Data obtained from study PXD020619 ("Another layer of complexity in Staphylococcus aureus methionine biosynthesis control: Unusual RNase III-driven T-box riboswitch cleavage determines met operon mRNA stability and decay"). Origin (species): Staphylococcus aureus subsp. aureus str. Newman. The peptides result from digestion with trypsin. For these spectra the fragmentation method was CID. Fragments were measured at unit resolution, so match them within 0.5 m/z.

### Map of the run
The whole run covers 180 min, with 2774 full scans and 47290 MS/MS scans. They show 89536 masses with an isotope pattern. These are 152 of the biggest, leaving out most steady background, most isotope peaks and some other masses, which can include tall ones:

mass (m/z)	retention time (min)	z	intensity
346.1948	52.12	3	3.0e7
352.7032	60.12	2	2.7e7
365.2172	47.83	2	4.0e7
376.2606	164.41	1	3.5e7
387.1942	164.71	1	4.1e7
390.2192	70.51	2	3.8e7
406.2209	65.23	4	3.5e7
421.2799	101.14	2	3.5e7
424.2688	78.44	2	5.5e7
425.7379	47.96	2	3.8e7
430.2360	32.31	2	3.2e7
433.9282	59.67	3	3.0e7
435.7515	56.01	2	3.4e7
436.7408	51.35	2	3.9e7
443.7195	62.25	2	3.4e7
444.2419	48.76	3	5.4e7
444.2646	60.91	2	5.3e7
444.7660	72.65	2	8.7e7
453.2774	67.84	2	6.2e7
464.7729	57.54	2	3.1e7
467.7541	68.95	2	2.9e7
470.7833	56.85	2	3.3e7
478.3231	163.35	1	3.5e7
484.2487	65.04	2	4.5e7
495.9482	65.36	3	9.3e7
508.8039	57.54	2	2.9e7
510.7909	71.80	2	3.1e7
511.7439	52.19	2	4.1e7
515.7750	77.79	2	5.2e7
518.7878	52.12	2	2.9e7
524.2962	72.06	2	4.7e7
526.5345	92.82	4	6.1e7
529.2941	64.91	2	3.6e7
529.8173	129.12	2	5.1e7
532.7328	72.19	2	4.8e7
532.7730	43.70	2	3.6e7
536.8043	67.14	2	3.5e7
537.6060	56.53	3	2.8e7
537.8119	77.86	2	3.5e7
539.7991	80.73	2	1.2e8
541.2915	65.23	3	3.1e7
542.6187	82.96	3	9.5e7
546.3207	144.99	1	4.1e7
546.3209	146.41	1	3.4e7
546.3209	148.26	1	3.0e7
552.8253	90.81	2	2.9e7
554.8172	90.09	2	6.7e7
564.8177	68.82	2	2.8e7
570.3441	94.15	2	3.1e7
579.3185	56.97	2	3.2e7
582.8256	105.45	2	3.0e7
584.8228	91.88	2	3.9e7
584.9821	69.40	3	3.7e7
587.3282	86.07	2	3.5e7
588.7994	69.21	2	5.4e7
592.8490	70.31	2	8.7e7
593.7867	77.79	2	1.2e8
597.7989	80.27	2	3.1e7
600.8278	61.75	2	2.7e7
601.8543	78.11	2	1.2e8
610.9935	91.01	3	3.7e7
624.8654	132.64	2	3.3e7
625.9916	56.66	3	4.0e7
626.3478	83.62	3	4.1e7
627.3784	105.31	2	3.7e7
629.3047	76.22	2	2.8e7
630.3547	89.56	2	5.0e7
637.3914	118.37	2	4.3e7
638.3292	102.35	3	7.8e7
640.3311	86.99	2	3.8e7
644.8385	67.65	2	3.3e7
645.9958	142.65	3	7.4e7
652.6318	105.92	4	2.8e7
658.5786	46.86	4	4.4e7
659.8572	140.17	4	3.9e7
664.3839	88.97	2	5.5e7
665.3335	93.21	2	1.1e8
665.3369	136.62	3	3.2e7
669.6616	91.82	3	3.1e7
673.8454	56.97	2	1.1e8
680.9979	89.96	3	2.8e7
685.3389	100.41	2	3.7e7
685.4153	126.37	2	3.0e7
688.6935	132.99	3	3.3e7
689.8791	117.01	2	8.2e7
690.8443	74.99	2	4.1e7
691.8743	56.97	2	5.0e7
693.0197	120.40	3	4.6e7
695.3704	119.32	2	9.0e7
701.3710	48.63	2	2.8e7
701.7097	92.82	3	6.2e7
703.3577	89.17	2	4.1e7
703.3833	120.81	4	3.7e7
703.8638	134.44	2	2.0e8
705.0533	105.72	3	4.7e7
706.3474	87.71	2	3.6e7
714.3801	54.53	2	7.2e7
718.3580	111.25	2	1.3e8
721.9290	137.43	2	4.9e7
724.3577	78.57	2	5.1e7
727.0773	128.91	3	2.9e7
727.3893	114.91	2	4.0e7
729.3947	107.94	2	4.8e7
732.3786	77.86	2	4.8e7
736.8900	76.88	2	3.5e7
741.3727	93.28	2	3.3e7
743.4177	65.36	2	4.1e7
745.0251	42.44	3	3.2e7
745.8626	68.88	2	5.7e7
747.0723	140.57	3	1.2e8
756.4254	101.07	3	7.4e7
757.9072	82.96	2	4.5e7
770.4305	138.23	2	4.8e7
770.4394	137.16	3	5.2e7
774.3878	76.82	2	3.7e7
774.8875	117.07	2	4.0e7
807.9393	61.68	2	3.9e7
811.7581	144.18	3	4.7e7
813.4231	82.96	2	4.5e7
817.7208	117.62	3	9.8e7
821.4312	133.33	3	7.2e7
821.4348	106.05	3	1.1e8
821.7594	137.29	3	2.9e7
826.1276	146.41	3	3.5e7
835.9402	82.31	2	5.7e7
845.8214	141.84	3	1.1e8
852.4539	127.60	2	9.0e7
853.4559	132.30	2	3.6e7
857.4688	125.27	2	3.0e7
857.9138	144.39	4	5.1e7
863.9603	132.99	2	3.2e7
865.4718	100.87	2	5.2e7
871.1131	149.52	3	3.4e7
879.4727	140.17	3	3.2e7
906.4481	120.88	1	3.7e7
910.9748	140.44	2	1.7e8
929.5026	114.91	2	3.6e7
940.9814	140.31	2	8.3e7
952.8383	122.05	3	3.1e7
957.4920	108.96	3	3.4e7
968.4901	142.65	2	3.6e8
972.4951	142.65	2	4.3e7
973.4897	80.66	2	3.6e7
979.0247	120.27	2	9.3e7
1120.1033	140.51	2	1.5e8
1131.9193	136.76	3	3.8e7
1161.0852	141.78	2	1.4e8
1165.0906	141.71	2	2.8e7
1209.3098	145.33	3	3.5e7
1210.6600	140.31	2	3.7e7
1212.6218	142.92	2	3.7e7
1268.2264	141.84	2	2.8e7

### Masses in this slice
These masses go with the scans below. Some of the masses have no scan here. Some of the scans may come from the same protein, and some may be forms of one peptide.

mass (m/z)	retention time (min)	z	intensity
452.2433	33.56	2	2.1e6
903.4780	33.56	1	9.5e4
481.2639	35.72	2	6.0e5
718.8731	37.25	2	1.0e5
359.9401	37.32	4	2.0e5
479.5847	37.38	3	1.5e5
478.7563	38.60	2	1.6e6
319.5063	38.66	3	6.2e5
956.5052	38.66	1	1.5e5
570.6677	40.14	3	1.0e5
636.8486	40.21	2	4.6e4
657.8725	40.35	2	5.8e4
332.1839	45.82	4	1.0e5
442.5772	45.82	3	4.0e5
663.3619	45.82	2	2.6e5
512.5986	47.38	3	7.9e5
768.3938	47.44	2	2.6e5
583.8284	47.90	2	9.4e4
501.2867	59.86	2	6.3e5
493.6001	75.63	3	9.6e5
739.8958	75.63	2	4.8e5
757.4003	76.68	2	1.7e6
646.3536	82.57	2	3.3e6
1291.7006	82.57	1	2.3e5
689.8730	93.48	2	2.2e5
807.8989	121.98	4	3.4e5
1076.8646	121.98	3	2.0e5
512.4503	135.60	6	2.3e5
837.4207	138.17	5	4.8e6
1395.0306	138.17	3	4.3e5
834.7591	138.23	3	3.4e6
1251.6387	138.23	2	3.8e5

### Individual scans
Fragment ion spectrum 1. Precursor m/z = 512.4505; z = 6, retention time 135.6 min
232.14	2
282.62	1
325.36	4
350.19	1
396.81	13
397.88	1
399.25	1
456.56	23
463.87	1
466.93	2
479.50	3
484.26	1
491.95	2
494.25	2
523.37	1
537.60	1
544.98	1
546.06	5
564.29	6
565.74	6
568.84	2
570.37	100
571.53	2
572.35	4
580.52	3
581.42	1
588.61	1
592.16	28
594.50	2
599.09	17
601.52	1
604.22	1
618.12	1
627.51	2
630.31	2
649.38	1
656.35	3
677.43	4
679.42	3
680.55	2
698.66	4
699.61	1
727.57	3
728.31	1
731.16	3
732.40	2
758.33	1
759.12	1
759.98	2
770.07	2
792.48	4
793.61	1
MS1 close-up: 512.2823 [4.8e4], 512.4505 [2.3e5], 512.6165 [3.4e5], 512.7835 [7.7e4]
Best hit: IVHVDIDPSEINKVIHVDLGIIADC(cam)KR as its M+1 isotope
Posterior probability: 98%
Also possible: -
Annotation: 396.81 = b7(2+), 564.29 = b5, 792.48 = b7, 677.43 = b6, 325.36 = y5(2+), 731.16 = b13(2+), 232.14 = y3(2+), 793.61 = b7 M+1

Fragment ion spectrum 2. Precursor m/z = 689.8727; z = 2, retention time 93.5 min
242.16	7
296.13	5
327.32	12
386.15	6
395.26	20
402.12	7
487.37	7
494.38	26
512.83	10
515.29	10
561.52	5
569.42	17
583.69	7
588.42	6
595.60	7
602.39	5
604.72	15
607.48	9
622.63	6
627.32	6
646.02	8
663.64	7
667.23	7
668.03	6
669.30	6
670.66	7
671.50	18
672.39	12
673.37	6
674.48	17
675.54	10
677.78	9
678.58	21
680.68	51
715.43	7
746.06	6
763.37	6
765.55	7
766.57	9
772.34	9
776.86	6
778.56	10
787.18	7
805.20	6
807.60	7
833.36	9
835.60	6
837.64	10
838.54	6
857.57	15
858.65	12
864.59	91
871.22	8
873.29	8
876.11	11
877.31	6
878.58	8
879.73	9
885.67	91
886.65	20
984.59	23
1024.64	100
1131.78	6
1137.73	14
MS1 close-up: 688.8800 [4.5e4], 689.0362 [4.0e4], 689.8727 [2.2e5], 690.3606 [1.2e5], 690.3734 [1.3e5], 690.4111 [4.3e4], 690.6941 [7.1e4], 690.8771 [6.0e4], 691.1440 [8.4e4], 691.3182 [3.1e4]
Best hit: IGALC(cam)GEAIVFTK
Posterior probability: 99%
Also possible: -
Annotation: 1024.64 = y9, 885.67 = b9, 864.59 = y8, 680.68 = parent-H2O(2+), 494.38 = y4, 984.59 = b10, 678.58 = y6, 395.26 = y3, 886.65 = b9 M+1, 569.42 = y10(2+), 857.57 = a9, 1137.73 = y10, 327.32 = a4, 515.29 = b5, 512.83 = y9(2+), 607.48 = y5, 772.34 = b8, 242.16 = b3, 487.37 = a5, 807.60 = y7, 1131.78 = b11

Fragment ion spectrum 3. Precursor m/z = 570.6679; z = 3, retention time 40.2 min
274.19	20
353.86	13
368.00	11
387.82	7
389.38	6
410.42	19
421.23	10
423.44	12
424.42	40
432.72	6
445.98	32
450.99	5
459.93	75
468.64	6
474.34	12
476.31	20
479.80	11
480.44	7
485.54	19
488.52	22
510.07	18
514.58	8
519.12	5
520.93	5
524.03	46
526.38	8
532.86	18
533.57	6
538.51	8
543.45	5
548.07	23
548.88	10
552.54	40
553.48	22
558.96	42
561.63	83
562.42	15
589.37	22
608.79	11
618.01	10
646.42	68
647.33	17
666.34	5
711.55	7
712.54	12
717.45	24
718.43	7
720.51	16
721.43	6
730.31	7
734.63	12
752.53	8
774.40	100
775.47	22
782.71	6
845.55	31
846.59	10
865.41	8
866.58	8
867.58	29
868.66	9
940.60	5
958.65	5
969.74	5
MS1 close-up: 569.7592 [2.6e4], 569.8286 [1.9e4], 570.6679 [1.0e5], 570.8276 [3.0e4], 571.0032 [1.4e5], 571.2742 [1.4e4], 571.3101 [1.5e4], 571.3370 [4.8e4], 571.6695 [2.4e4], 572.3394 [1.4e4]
Best hit: EAKKPVVLAGAGINQSK
Posterior probability: 99%
Also possible: -
Annotation: 774.40 = y8, 561.63 = b12(2+), 459.93 = b9-H2O(2+), 646.42 = y6, 524.03 = b11-H2O(2+), 552.54 = b12-H2O(2+), 424.42 = b8-H2O(2+), 845.55 = y9, 717.45 = y7, 775.47 = y8 M+1, 488.52 = b10-H2O(2+), 589.37 = y5, 476.31 = y4, 532.86 = b11(2+), 647.33 = y6 M+1, 423.44 = y9(2+), 479.80 = y10(2+), 846.59 = y9 M+1, 618.01 = b13(2+), 526.38 = a5, 752.53 = b7, 387.82 = y8(2+), 718.43 = y7 M+1, 958.65 = y10, 940.60 = y10-H2O

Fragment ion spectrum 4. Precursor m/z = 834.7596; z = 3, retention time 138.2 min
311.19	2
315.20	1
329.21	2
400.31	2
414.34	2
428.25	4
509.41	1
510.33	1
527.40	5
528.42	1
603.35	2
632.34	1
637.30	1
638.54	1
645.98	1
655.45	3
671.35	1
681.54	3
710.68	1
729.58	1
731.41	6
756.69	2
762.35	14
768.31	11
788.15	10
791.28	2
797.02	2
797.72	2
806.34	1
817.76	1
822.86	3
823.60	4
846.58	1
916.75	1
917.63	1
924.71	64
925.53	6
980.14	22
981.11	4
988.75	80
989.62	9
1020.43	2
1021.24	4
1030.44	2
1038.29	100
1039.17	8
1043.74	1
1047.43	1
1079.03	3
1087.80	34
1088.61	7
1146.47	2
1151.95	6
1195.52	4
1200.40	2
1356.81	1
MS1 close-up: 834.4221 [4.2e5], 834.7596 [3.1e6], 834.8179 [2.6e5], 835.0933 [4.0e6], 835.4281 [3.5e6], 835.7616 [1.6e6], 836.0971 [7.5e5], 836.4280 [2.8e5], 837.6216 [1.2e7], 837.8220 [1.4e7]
Best hit: ISQVVQWSNVAMEIADKWQNR
Posterior probability: 99%
Also possible: -
Annotation: 1038.29 = y17(2+), 988.75 = y16(2+), 924.71 = y15(2+), 1087.80 = y18(2+), 762.35 = y19-H2O(3+), 768.31 = y19(3+), 788.15 = y13(2+), 731.41 = y5, 1151.95 = y19(2+), 527.40 = b5, 823.60 = b7-H2O, 428.25 = b4, 681.54 = y11(2+), 655.45 = b6, 1030.44 = y8, 528.42 = b5 M+1

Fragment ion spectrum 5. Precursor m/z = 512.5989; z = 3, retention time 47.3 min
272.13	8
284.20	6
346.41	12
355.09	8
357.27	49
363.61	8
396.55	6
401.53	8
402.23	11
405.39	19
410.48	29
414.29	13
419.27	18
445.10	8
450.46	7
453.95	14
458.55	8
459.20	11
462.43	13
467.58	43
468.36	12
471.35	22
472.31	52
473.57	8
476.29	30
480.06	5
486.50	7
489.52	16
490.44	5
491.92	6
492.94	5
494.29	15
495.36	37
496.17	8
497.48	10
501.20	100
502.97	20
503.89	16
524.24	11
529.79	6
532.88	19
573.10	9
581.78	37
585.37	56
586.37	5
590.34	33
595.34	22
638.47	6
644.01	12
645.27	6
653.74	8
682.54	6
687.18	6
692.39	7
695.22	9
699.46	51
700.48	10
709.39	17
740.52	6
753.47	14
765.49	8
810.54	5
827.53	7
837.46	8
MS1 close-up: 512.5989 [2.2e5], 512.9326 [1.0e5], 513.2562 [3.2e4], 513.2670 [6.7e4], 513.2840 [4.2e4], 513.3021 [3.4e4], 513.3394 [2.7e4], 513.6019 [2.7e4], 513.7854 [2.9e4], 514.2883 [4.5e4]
Best hit: TQHEVNQNIDPLK
Posterior probability: 99%
Also possible: -
Annotation: 585.37 = y5, 472.31 = y4, 699.46 = y6, 357.27 = y3, 590.34 = b10(2+), 476.29 = b8(2+), 471.35 = y8(2+), 595.34 = b5, 405.39 = y7-H2O(2+), 532.88 = b9(2+), 419.27 = b7(2+), 709.39 = b6, 414.29 = y7(2+), 462.43 = y8-H2O(2+), 346.41 = b6-H2O(2+), 700.48 = y6 M+1, 653.74 = y11(2+), 837.46 = b7, 827.53 = y7, 692.39 = b6-NH3, 586.37 = y5 M+1

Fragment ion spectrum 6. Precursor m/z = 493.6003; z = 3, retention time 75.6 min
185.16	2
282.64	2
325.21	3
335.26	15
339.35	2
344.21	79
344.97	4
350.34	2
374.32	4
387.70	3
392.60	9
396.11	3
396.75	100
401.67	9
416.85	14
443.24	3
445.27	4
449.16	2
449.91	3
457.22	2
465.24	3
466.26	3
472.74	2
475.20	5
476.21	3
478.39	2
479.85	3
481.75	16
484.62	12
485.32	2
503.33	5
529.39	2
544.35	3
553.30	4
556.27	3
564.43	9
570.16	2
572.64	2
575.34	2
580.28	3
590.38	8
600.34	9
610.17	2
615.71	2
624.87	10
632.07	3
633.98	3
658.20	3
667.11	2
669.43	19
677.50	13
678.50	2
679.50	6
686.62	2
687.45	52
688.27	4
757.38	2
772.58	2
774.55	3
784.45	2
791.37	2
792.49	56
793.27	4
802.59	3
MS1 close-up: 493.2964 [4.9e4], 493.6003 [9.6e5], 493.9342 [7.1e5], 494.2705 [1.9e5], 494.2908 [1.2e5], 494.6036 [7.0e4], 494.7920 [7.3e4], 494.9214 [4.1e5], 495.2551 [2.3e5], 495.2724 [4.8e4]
Best hit: IVHVDIDPSEINK
Posterior probability: 99%
Also possible: -
Annotation: 396.75 = b7(2+), 344.21 = y6(2+), 792.49 = b7, 687.45 = y6, 669.43 = y6-H2O, 335.26 = y6-H2O(2+), 677.50 = b6, 624.87 = y11-H2O(2+), 401.67 = y7(2+), 564.43 = b5, 590.38 = y5, 503.33 = y4, 445.27 = b8(2+), 374.32 = y3, 553.30 = b10(2+), 688.27 = y6 M+1, 802.59 = y7, 633.98 = y11(2+), 350.34 = b3, 678.50 = b6 M+1

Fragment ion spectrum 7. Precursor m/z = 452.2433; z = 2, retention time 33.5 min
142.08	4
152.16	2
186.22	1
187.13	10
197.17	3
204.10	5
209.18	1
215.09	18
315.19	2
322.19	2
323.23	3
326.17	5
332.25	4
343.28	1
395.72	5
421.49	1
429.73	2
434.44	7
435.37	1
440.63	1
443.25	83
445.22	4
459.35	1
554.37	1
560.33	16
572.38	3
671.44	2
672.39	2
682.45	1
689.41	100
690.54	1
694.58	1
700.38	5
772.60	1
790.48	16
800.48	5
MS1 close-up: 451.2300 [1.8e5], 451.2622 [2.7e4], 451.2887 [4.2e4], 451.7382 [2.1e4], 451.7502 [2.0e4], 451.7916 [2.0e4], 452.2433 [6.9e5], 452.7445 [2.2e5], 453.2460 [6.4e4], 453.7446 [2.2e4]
Best hit: LTEDIQGK
Posterior probability: 99%
Also possible: -
Annotation: 689.41 = y6, 443.25 = parent-H2O(2+), 215.09 = b2, 790.48 = y7, 560.33 = y5, 187.13 = a2 or y2-NH3, 326.17 = b3-H2O, 395.72 = y7(2+), 700.38 = b6, 204.10 = y2, 445.22 = y4, 332.25 = y3, 572.38 = b5, 197.17 = b2-H2O, 671.44 = y6-H2O, 690.54 = y6 M+1

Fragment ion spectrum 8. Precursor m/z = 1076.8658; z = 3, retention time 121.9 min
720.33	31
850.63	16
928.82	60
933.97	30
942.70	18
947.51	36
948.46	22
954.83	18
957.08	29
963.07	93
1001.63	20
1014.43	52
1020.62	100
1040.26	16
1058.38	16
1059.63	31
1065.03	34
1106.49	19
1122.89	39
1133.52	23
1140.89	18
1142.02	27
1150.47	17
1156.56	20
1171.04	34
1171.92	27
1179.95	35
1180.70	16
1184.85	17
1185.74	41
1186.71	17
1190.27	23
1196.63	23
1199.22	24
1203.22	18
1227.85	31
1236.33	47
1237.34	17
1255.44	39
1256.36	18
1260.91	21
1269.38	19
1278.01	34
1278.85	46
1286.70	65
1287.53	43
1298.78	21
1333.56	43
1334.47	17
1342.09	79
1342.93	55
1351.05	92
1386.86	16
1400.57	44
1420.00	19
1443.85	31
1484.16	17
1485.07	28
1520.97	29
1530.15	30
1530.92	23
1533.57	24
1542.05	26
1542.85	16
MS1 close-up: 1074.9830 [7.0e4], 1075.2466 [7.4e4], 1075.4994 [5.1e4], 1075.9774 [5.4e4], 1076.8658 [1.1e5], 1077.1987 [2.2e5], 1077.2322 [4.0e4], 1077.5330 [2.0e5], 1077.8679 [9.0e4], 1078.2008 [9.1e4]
Best hit: GIGDSVQTLNSSVDRVTNSITHNISQNEDK
Posterior probability: 99%
Also possible: -
Annotation: 963.07 = y26(3+), 1351.05 = y24(2+), 1286.70 = y23(2+), 928.82 = y16(2+), 1236.33 = y22(2+), 1400.57 = y25(2+), 1185.74 = y10, 1255.44 = b24(2+), 1122.89 = y20(2+), 947.51 = y8, 1179.95 = y21(2+), 1443.85 = y26(2+), 720.33 = y6, 1530.15 = y28(2+), 933.97 = y25(3+), 957.08 = b19-H2O(2+) or y26-H2O(3+), 1142.02 = b22(2+), 1542.05 = b29(2+), 948.46 = y8 M+1, 1298.78 = y11 or b25(2+), 1420.00 = b27(2+), 1186.71 = y10 M+1, 1484.16 = b28(2+), 850.63 = y15(2+)

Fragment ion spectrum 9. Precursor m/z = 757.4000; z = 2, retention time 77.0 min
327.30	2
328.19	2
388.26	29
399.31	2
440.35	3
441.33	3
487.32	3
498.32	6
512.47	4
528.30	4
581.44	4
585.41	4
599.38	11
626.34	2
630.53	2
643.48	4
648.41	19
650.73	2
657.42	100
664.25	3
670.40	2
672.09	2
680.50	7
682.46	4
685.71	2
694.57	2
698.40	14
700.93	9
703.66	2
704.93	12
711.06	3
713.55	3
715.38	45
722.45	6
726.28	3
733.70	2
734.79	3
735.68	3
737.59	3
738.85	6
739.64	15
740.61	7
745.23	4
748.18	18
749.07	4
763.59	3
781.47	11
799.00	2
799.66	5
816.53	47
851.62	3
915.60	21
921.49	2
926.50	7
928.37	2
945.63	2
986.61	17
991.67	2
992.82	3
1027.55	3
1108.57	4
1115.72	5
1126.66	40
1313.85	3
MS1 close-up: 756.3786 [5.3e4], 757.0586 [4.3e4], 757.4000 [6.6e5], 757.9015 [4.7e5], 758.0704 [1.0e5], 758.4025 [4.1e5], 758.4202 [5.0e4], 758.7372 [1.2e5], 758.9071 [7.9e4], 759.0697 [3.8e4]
Best hit: ISPTEAVTPMVPSGK
Posterior probability: 99%
Also possible: -
Annotation: 657.42 = y13(2+), 816.53 = y8, 715.38 = y7, 1126.66 = b11, 388.26 = y4, 915.60 = y9, 648.41 = y13-H2O(2+), 748.18 = parent-H2O(2+), 986.61 = y10, 698.40 = b7, 599.38 = b6, 781.47 = b8-H2O, 700.93 = y14(2+), 680.50 = b7-H2O, 1115.72 = y11, 1108.57 = b11-H2O, 581.44 = b6-H2O, 528.30 = b5, 1027.55 = b10, 487.32 = y5, 1313.85 = y13, 399.31 = b4, 670.40 = a7

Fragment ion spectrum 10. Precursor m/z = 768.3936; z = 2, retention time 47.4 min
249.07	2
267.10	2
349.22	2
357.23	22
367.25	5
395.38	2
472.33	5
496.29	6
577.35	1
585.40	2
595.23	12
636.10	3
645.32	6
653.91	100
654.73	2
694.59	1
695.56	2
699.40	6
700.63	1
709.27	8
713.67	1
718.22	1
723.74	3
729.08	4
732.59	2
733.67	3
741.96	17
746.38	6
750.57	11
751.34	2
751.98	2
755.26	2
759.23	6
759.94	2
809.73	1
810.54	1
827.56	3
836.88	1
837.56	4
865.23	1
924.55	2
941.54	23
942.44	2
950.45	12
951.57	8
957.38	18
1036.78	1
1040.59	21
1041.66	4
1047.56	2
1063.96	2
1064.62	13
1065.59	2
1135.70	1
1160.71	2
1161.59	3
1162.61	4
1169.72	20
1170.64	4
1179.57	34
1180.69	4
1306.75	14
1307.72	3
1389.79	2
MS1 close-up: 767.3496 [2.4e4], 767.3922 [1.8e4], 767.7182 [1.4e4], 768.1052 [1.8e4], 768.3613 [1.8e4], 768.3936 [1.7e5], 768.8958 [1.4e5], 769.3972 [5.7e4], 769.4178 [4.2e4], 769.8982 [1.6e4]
The same neutral mass as scan 5, at another charge and at about the same time. Shared peaks include scan 5's b6, b7, y3, y4, y5, y6, y7 and y11(2+).
Best hit: TQHEVNQNIDPLK
Posterior probability: 99%
Also possible: -
Annotation: 653.91 = y11(2+), 1179.57 = b10, 941.54 = y8, 357.23 = y3, 1040.59 = y9, 1169.72 = y10, 1306.75 = y11, 1064.62 = b9, 595.23 = b5, 709.27 = b6, 496.29 = b4, 699.40 = y6, 367.25 = b3, 472.33 = y4, 1170.64 = y10 M+1, 1180.69 = b10 M+1, 837.56 = b7, 1041.66 = y9 M+1, 1162.61 = b10-NH3, 827.56 = y7, 1307.72 = y11 M+1, 1161.59 = b10-H2O, 1389.79 = b12, 1065.59 = b9 M+1, 585.40 = y5, 1047.56 = b9-NH3, 349.22 = b3-H2O, 942.44 = y8 M+1, 577.35 = b5-H2O

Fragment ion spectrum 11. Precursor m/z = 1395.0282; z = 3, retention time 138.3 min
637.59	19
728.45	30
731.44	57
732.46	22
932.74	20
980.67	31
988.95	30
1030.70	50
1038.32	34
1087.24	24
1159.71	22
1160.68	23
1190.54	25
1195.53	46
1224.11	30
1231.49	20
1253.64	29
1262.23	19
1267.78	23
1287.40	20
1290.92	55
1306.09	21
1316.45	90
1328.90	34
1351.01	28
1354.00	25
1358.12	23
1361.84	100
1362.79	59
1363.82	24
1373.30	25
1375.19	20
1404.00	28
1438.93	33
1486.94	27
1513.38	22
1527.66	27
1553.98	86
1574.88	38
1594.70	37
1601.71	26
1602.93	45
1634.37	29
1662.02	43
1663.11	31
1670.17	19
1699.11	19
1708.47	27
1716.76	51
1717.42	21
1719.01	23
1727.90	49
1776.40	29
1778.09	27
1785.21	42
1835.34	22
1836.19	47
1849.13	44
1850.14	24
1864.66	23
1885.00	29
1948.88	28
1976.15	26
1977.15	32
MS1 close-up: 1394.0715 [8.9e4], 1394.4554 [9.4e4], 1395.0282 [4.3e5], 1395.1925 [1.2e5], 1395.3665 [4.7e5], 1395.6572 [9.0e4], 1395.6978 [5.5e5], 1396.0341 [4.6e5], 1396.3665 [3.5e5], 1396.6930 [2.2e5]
Compared with scan 4, this peptide measures about 1680.81 Da heavier. Shared peaks include that scan's y5, y8, y16(2+) and y17(2+).
Best hit: VTNSITHNISQNEDKISQVVQWSNVAMEIADKWQNR
Posterior probability: 90%
Also possible: -
Annotation: 1361.84 = y11, 1553.98 = b14, 1362.79 = y11 M+1, 731.44 = y5, 1290.92 = y10, 1030.70 = y8, 1195.53 = y20(2+), 1662.02 = y14, 1574.88 = y13, 1038.32 = y17(2+), 1438.93 = b13, 1977.15 = y16 M+1, 980.67 = b9, 1663.11 = y14 M+1, 988.95 = y16(2+), 1778.09 = b16-NH3, 1976.15 = y16, 1373.30 = y23(2+), 1159.71 = y9, 1835.34 = y31(2+), 732.46 = y5 M+1

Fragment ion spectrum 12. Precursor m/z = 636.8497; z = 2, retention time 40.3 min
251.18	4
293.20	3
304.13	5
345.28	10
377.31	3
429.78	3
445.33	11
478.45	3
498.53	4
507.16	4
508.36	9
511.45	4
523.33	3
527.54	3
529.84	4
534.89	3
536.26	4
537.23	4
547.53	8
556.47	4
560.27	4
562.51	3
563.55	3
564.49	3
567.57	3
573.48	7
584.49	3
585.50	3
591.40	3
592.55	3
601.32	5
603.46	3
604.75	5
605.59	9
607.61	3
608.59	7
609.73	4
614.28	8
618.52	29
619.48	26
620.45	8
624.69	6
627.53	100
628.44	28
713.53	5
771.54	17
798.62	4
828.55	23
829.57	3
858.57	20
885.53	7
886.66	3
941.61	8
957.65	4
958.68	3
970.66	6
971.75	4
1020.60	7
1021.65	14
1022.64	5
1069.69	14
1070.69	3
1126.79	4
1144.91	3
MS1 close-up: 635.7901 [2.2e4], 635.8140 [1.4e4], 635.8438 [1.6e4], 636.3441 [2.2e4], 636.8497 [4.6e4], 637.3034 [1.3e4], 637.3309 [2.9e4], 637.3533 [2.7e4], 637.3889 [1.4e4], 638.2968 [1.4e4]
Compared with scan 7, this peptide measures about 369.21 Da heavier. Shared peaks include that scan's y4. Moved by the same mass: scan 7's b2 to 584.49 (b5 here), b5 to 941.61 (b8 here), b6 to 1069.69 (b9 here).
Best hit: VNRLTEDIQGK
Posterior probability: 99%
Also possible: -
Annotation: 627.53 = parent-H2O(2+), 828.55 = b7, 1069.69 = b9, 445.33 = y4, 345.28 = y6(2+), 941.61 = b8, 885.53 = y8-H2O, 713.53 = b6, 1126.79 = b10, 556.47 = a5, 1070.69 = b9 M+1, 584.49 = b5, 829.57 = b7 M+1

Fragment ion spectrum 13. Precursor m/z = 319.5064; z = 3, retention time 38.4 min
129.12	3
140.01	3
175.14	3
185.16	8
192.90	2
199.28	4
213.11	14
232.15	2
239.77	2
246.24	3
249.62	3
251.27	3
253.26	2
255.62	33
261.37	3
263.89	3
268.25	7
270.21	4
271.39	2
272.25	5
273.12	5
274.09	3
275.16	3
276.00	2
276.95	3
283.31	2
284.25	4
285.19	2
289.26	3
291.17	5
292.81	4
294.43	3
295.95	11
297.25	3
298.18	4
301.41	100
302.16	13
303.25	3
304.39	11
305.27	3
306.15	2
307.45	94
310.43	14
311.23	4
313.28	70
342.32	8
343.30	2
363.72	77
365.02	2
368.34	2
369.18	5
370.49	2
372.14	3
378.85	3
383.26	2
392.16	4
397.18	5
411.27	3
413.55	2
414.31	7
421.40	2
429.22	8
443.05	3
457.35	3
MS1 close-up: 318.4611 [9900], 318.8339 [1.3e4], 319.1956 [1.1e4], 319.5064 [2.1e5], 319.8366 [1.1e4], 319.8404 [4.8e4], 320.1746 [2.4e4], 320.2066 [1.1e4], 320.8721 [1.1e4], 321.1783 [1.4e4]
Best hit: ETTDLLHK
Posterior probability: 99%
Also possible: -
Annotation: 363.72 = y6(2+), 313.28 = y5(2+), 255.62 = y4(2+), 213.11 = b2-H2O, 304.39 = y5-H2O(2+) or a3, 429.22 = b4-H2O, 284.25 = y2

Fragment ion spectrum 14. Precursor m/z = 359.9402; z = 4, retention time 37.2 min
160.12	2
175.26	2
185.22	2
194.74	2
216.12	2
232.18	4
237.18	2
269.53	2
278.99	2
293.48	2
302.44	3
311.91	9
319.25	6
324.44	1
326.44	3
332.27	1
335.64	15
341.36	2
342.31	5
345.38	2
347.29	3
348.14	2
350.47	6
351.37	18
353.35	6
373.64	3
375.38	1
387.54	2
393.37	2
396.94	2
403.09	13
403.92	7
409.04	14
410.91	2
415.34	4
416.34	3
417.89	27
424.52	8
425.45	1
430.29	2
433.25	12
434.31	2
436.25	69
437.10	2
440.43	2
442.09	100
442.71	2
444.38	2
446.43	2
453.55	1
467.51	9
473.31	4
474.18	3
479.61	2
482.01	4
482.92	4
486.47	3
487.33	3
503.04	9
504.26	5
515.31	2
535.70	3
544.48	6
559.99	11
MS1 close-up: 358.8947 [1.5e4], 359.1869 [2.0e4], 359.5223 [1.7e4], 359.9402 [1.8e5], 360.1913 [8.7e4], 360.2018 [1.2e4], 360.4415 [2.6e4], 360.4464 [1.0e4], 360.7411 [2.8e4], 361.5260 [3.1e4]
Best hit: IVHEAFHVANSGR
Posterior probability: 99%
Also possible: -
Annotation: 442.09 = y12(3+), 417.89 = b7(2+), 335.64 = b9(3+), 409.04 = y11(3+) or b7-H2O(2+), 433.25 = y4, 559.99 = b10(2+), 311.91 = b8(3+), 467.51 = b8(2+), 503.04 = b9(2+), 319.25 = y3, 232.18 = y2, 185.22 = a2, 434.31 = y4 M+1

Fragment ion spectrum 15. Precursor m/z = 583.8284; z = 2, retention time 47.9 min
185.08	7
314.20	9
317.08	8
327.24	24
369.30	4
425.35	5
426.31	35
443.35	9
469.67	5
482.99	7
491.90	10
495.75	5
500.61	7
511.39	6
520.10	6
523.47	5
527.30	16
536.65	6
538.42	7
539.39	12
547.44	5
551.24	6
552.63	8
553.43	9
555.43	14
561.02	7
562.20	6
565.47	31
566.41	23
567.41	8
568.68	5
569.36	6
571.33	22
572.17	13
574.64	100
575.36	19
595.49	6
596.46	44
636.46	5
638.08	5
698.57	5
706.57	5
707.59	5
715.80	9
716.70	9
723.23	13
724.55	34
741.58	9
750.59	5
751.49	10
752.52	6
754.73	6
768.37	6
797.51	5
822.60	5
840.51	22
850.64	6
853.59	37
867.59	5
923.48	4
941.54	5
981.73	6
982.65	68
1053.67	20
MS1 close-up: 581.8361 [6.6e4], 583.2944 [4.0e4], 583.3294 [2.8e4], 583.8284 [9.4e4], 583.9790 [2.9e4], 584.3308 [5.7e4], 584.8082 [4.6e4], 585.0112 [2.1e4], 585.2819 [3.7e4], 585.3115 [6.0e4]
Best hit: IAEEQGLVTAK(+8)
Posterior probability: 99%
Also possible: -
Annotation: 574.64 = parent-H2O(2+), 982.65 = y9, 596.46 = y6, 853.59 = y8, 426.31 = y4, 724.55 = y7, 327.24 = y3, 840.51 = b8, 571.33 = b5, 1053.67 = y10, 527.30 = y10(2+), 539.39 = y5, 491.90 = y9(2+), 741.58 = b7, 553.43 = b5-H2O, 314.20 = b3, 443.35 = b4, 185.08 = b2, 822.60 = b8-H2O, 941.54 = b9, 425.35 = b4-H2O, 706.57 = y7-H2O, 923.48 = b9-H2O

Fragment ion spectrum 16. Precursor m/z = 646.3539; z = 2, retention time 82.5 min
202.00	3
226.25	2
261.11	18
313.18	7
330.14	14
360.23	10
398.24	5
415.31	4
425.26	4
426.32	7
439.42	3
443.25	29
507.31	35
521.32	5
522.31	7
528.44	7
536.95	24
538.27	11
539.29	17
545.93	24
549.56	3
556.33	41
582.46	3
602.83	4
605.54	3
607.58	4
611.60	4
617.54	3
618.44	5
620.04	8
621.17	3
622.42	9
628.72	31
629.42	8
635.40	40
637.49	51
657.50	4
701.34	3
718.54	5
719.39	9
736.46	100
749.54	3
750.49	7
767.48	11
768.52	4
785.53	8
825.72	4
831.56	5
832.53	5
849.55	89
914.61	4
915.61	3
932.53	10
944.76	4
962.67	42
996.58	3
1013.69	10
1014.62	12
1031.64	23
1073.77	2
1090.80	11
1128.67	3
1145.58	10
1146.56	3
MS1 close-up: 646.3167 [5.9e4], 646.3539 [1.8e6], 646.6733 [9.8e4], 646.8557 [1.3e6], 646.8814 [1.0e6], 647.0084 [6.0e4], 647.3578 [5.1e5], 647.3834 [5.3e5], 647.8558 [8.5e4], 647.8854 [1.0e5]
Best hit: SNQLLTQFVNK
Posterior probability: 99%
Also possible: -
Annotation: 736.46 = y6, 849.55 = y7, 637.49 = parent-H2O(2+), 962.67 = y8, 556.33 = b5, 635.40 = y5, 507.31 = y4, 443.25 = b4, 536.95 = y9-H2O(2+), 545.93 = y9(2+), 1031.64 = b9, 261.11 = y2, 539.29 = b5-NH3, 330.14 = b3, 1014.62 = b9-NH3, 767.48 = b7-H2O, 538.27 = b5-H2O, 1090.80 = y9, 1145.58 = b10, 932.53 = b8, 1013.69 = b9-H2O, 360.23 = y3, 719.39 = y6-NH3, 629.42 = a6, 785.53 = b7, 426.32 = b4-NH3, 528.44 = a5, 313.18 = b3-NH3, 618.44 = y5-NH3, 832.53 = y7-NH3, 831.56 = y7-H2O, 602.83 = y10(2+), 914.61 = b8-H2O, 415.31 = a4, 657.50 = b6, 1128.67 = b10-NH3, 1146.56 = b10 M+1, 202.00 = b2

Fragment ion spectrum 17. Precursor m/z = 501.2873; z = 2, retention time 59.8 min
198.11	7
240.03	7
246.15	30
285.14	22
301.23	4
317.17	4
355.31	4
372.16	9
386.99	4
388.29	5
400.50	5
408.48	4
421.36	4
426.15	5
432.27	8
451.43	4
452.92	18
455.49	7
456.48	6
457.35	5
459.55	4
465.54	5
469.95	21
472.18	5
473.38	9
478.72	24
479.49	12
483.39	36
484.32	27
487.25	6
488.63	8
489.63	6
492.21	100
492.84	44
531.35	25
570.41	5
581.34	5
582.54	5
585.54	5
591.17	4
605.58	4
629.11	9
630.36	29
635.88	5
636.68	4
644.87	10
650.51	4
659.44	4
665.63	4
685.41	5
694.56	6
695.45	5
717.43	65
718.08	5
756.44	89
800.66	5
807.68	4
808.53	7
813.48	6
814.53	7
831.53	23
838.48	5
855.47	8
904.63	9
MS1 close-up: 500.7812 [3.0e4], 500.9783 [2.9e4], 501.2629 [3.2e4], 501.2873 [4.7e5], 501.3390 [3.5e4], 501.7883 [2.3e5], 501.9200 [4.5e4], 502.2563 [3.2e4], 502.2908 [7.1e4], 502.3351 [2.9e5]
Best hit: (cam)-LNSVVDAVK
Posterior probability: 90%
Also possible: -
Annotation: 492.21 = parent-H2O(2+), 756.44 = b7, 717.43 = y7, 246.15 = y2, 630.36 = y6, 531.35 = y5, 831.53 = y8, 285.14 = b2, 372.16 = b3, 432.27 = y4, 855.47 = b8, 814.53 = y8-NH3, 813.48 = y8-H2O, 838.48 = b8-NH3, 570.41 = b5, 685.41 = b6, 355.31 = b3-NH3, 317.17 = y3

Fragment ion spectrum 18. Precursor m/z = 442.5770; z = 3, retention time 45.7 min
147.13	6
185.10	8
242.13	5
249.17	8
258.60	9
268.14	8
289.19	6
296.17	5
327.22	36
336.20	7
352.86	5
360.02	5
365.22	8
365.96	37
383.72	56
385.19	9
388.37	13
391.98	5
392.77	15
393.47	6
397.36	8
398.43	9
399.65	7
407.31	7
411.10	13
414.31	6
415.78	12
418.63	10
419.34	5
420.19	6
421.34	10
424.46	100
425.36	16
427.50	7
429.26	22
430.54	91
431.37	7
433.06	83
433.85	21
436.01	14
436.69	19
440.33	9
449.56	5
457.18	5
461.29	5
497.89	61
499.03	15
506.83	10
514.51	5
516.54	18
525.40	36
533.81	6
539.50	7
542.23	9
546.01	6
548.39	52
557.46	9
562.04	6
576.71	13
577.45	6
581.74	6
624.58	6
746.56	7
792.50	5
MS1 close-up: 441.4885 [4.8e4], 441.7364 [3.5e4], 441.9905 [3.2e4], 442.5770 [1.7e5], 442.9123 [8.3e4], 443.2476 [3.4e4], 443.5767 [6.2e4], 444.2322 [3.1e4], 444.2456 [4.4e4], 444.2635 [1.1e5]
Compared with scan 13, this peptide measures about 369.21 Da heavier. Moved by the same mass, divided by the ion's charge: that scan's y4(2+) to 440.33 (y7(2+) here), y5(2+) to 497.89 (y8(2+) here), y6(2+) to 548.39 (y9(2+) here).
Best hit: ETTDLLHKVNR
Posterior probability: 99%
Also possible: -
Annotation: 497.89 = y8(2+), 383.72 = y6(2+), 548.39 = y9(2+), 365.96 = y9(3+), 327.22 = y5(2+), 429.26 = b4-H2O, 436.69 = parent-H2O(3+), 516.54 = y4, 576.71 = b10(2+), 388.37 = y3, 542.23 = b5-H2O, 258.60 = y4(2+), 440.33 = y7(2+), 289.19 = y2

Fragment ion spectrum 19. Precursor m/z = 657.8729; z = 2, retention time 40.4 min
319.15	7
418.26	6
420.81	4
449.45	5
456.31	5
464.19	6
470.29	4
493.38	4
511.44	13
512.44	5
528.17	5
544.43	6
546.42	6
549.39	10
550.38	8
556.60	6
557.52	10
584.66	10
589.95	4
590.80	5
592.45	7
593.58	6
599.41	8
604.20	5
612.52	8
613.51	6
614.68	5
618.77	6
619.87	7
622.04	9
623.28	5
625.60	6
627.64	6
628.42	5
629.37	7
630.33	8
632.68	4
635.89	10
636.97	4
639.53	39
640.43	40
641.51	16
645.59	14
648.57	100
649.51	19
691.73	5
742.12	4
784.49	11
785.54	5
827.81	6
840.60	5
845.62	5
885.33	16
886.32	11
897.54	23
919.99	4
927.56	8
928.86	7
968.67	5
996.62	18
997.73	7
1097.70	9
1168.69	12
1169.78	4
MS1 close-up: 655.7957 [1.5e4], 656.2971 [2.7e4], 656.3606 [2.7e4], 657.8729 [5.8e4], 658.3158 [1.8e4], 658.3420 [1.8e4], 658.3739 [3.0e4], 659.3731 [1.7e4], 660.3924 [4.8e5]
Best hit: RIAEEQGLVTAK
Posterior probability: 99%
Also possible: -
Annotation: 648.57 = parent-H2O(2+), 897.54 = b8, 996.62 = b9, 1168.69 = b11, 784.49 = b7, 549.39 = b10(2+), 1097.70 = b10, 599.41 = b5, 997.73 = b9 M+1, 319.15 = y3, 418.26 = y4, 968.67 = a9, 785.54 = b7 M+1, 845.62 = y8, 470.29 = b4, 1169.78 = b11 M+1

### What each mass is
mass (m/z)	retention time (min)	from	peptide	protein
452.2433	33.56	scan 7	LTEDIQGK	SAV1739
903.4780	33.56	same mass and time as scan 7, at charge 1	LTEDIQGK	SAV1739
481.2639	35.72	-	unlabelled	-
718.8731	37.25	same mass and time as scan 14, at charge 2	IVHEAFHVANSGR	ilvB
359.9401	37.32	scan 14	IVHEAFHVANSGR	ilvB
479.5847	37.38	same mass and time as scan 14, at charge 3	IVHEAFHVANSGR	ilvB
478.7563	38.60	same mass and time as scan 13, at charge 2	ETTDLLHK	SAV1739
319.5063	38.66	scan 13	ETTDLLHK	SAV1739
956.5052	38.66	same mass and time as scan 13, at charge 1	ETTDLLHK	SAV1739
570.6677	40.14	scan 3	EAKKPVVLAGAGINQSK	ilvB
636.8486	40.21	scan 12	VNRLTEDIQGK	SAV1739
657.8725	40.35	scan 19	RIAEEQGLVTAK	mnmA
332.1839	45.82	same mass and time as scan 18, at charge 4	ETTDLLHKVNR	SAV1739
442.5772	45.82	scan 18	ETTDLLHKVNR	SAV1739
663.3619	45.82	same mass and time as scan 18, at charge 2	ETTDLLHKVNR	SAV1739
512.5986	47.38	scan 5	TQHEVNQNIDPLK	ilvB
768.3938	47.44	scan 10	TQHEVNQNIDPLK	ilvB
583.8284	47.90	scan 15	IAEEQGLVTAK(+8)	mnmA
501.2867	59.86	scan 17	(cam)-LNSVVDAVK	SAV1739
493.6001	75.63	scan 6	IVHVDIDPSEINK	ilvB
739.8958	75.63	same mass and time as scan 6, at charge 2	IVHVDIDPSEINK	ilvB
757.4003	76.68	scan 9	ISPTEAVTPMVPSGK	ilvB
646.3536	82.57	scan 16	SNQLLTQFVNK	ilvB
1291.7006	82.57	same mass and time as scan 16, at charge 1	SNQLLTQFVNK	ilvB
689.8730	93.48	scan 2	IGALC(cam)GEAIVFTK	Low specificity L-threonine aldolase (A0A641AA27)
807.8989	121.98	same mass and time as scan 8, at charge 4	GIGDSVQTLNSSVDRVTNSITHNISQNEDK	SAV1739
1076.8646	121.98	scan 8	GIGDSVQTLNSSVDRVTNSITHNISQNEDK	SAV1739
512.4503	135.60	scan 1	IVHVDIDPSEINKVIHVDLGIIADC(cam)KR as its M+1 isotope	ilvB
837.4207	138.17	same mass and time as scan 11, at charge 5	VTNSITHNISQNEDKISQVVQWSNVAMEIADKWQNR	SAV1739
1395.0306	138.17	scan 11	VTNSITHNISQNEDKISQVVQWSNVAMEIADKWQNR	SAV1739
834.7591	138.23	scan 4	ISQVVQWSNVAMEIADKWQNR	SAV1739
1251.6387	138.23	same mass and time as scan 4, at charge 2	ISQVVQWSNVAMEIADKWQNR	SAV1739

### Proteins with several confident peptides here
- Scans 1, 3, 5, 6, 9, 10, 14 and 16: 7 peptides of Acetolactate synthase (ilvB, A0A0H3K9N7). These scans cover residues 4-16, 171-183, 233-260, 328-354 and 567-581 of its 589 residues.
- Scans 4, 7, 8, 11, 12, 13, 17 and 18: 8 peptides of UPF0478 protein SAV1739 (SAV1739, Q99TC5). These scans cover residues 54-72 and 76-135 of its 163 residues.
- Scans 15 and 19: 2 peptides of tRNA-specific 2-thiouridylase MnmA (mnmA, A6QHG3). These scans cover residues 180-191 of its 372 residues.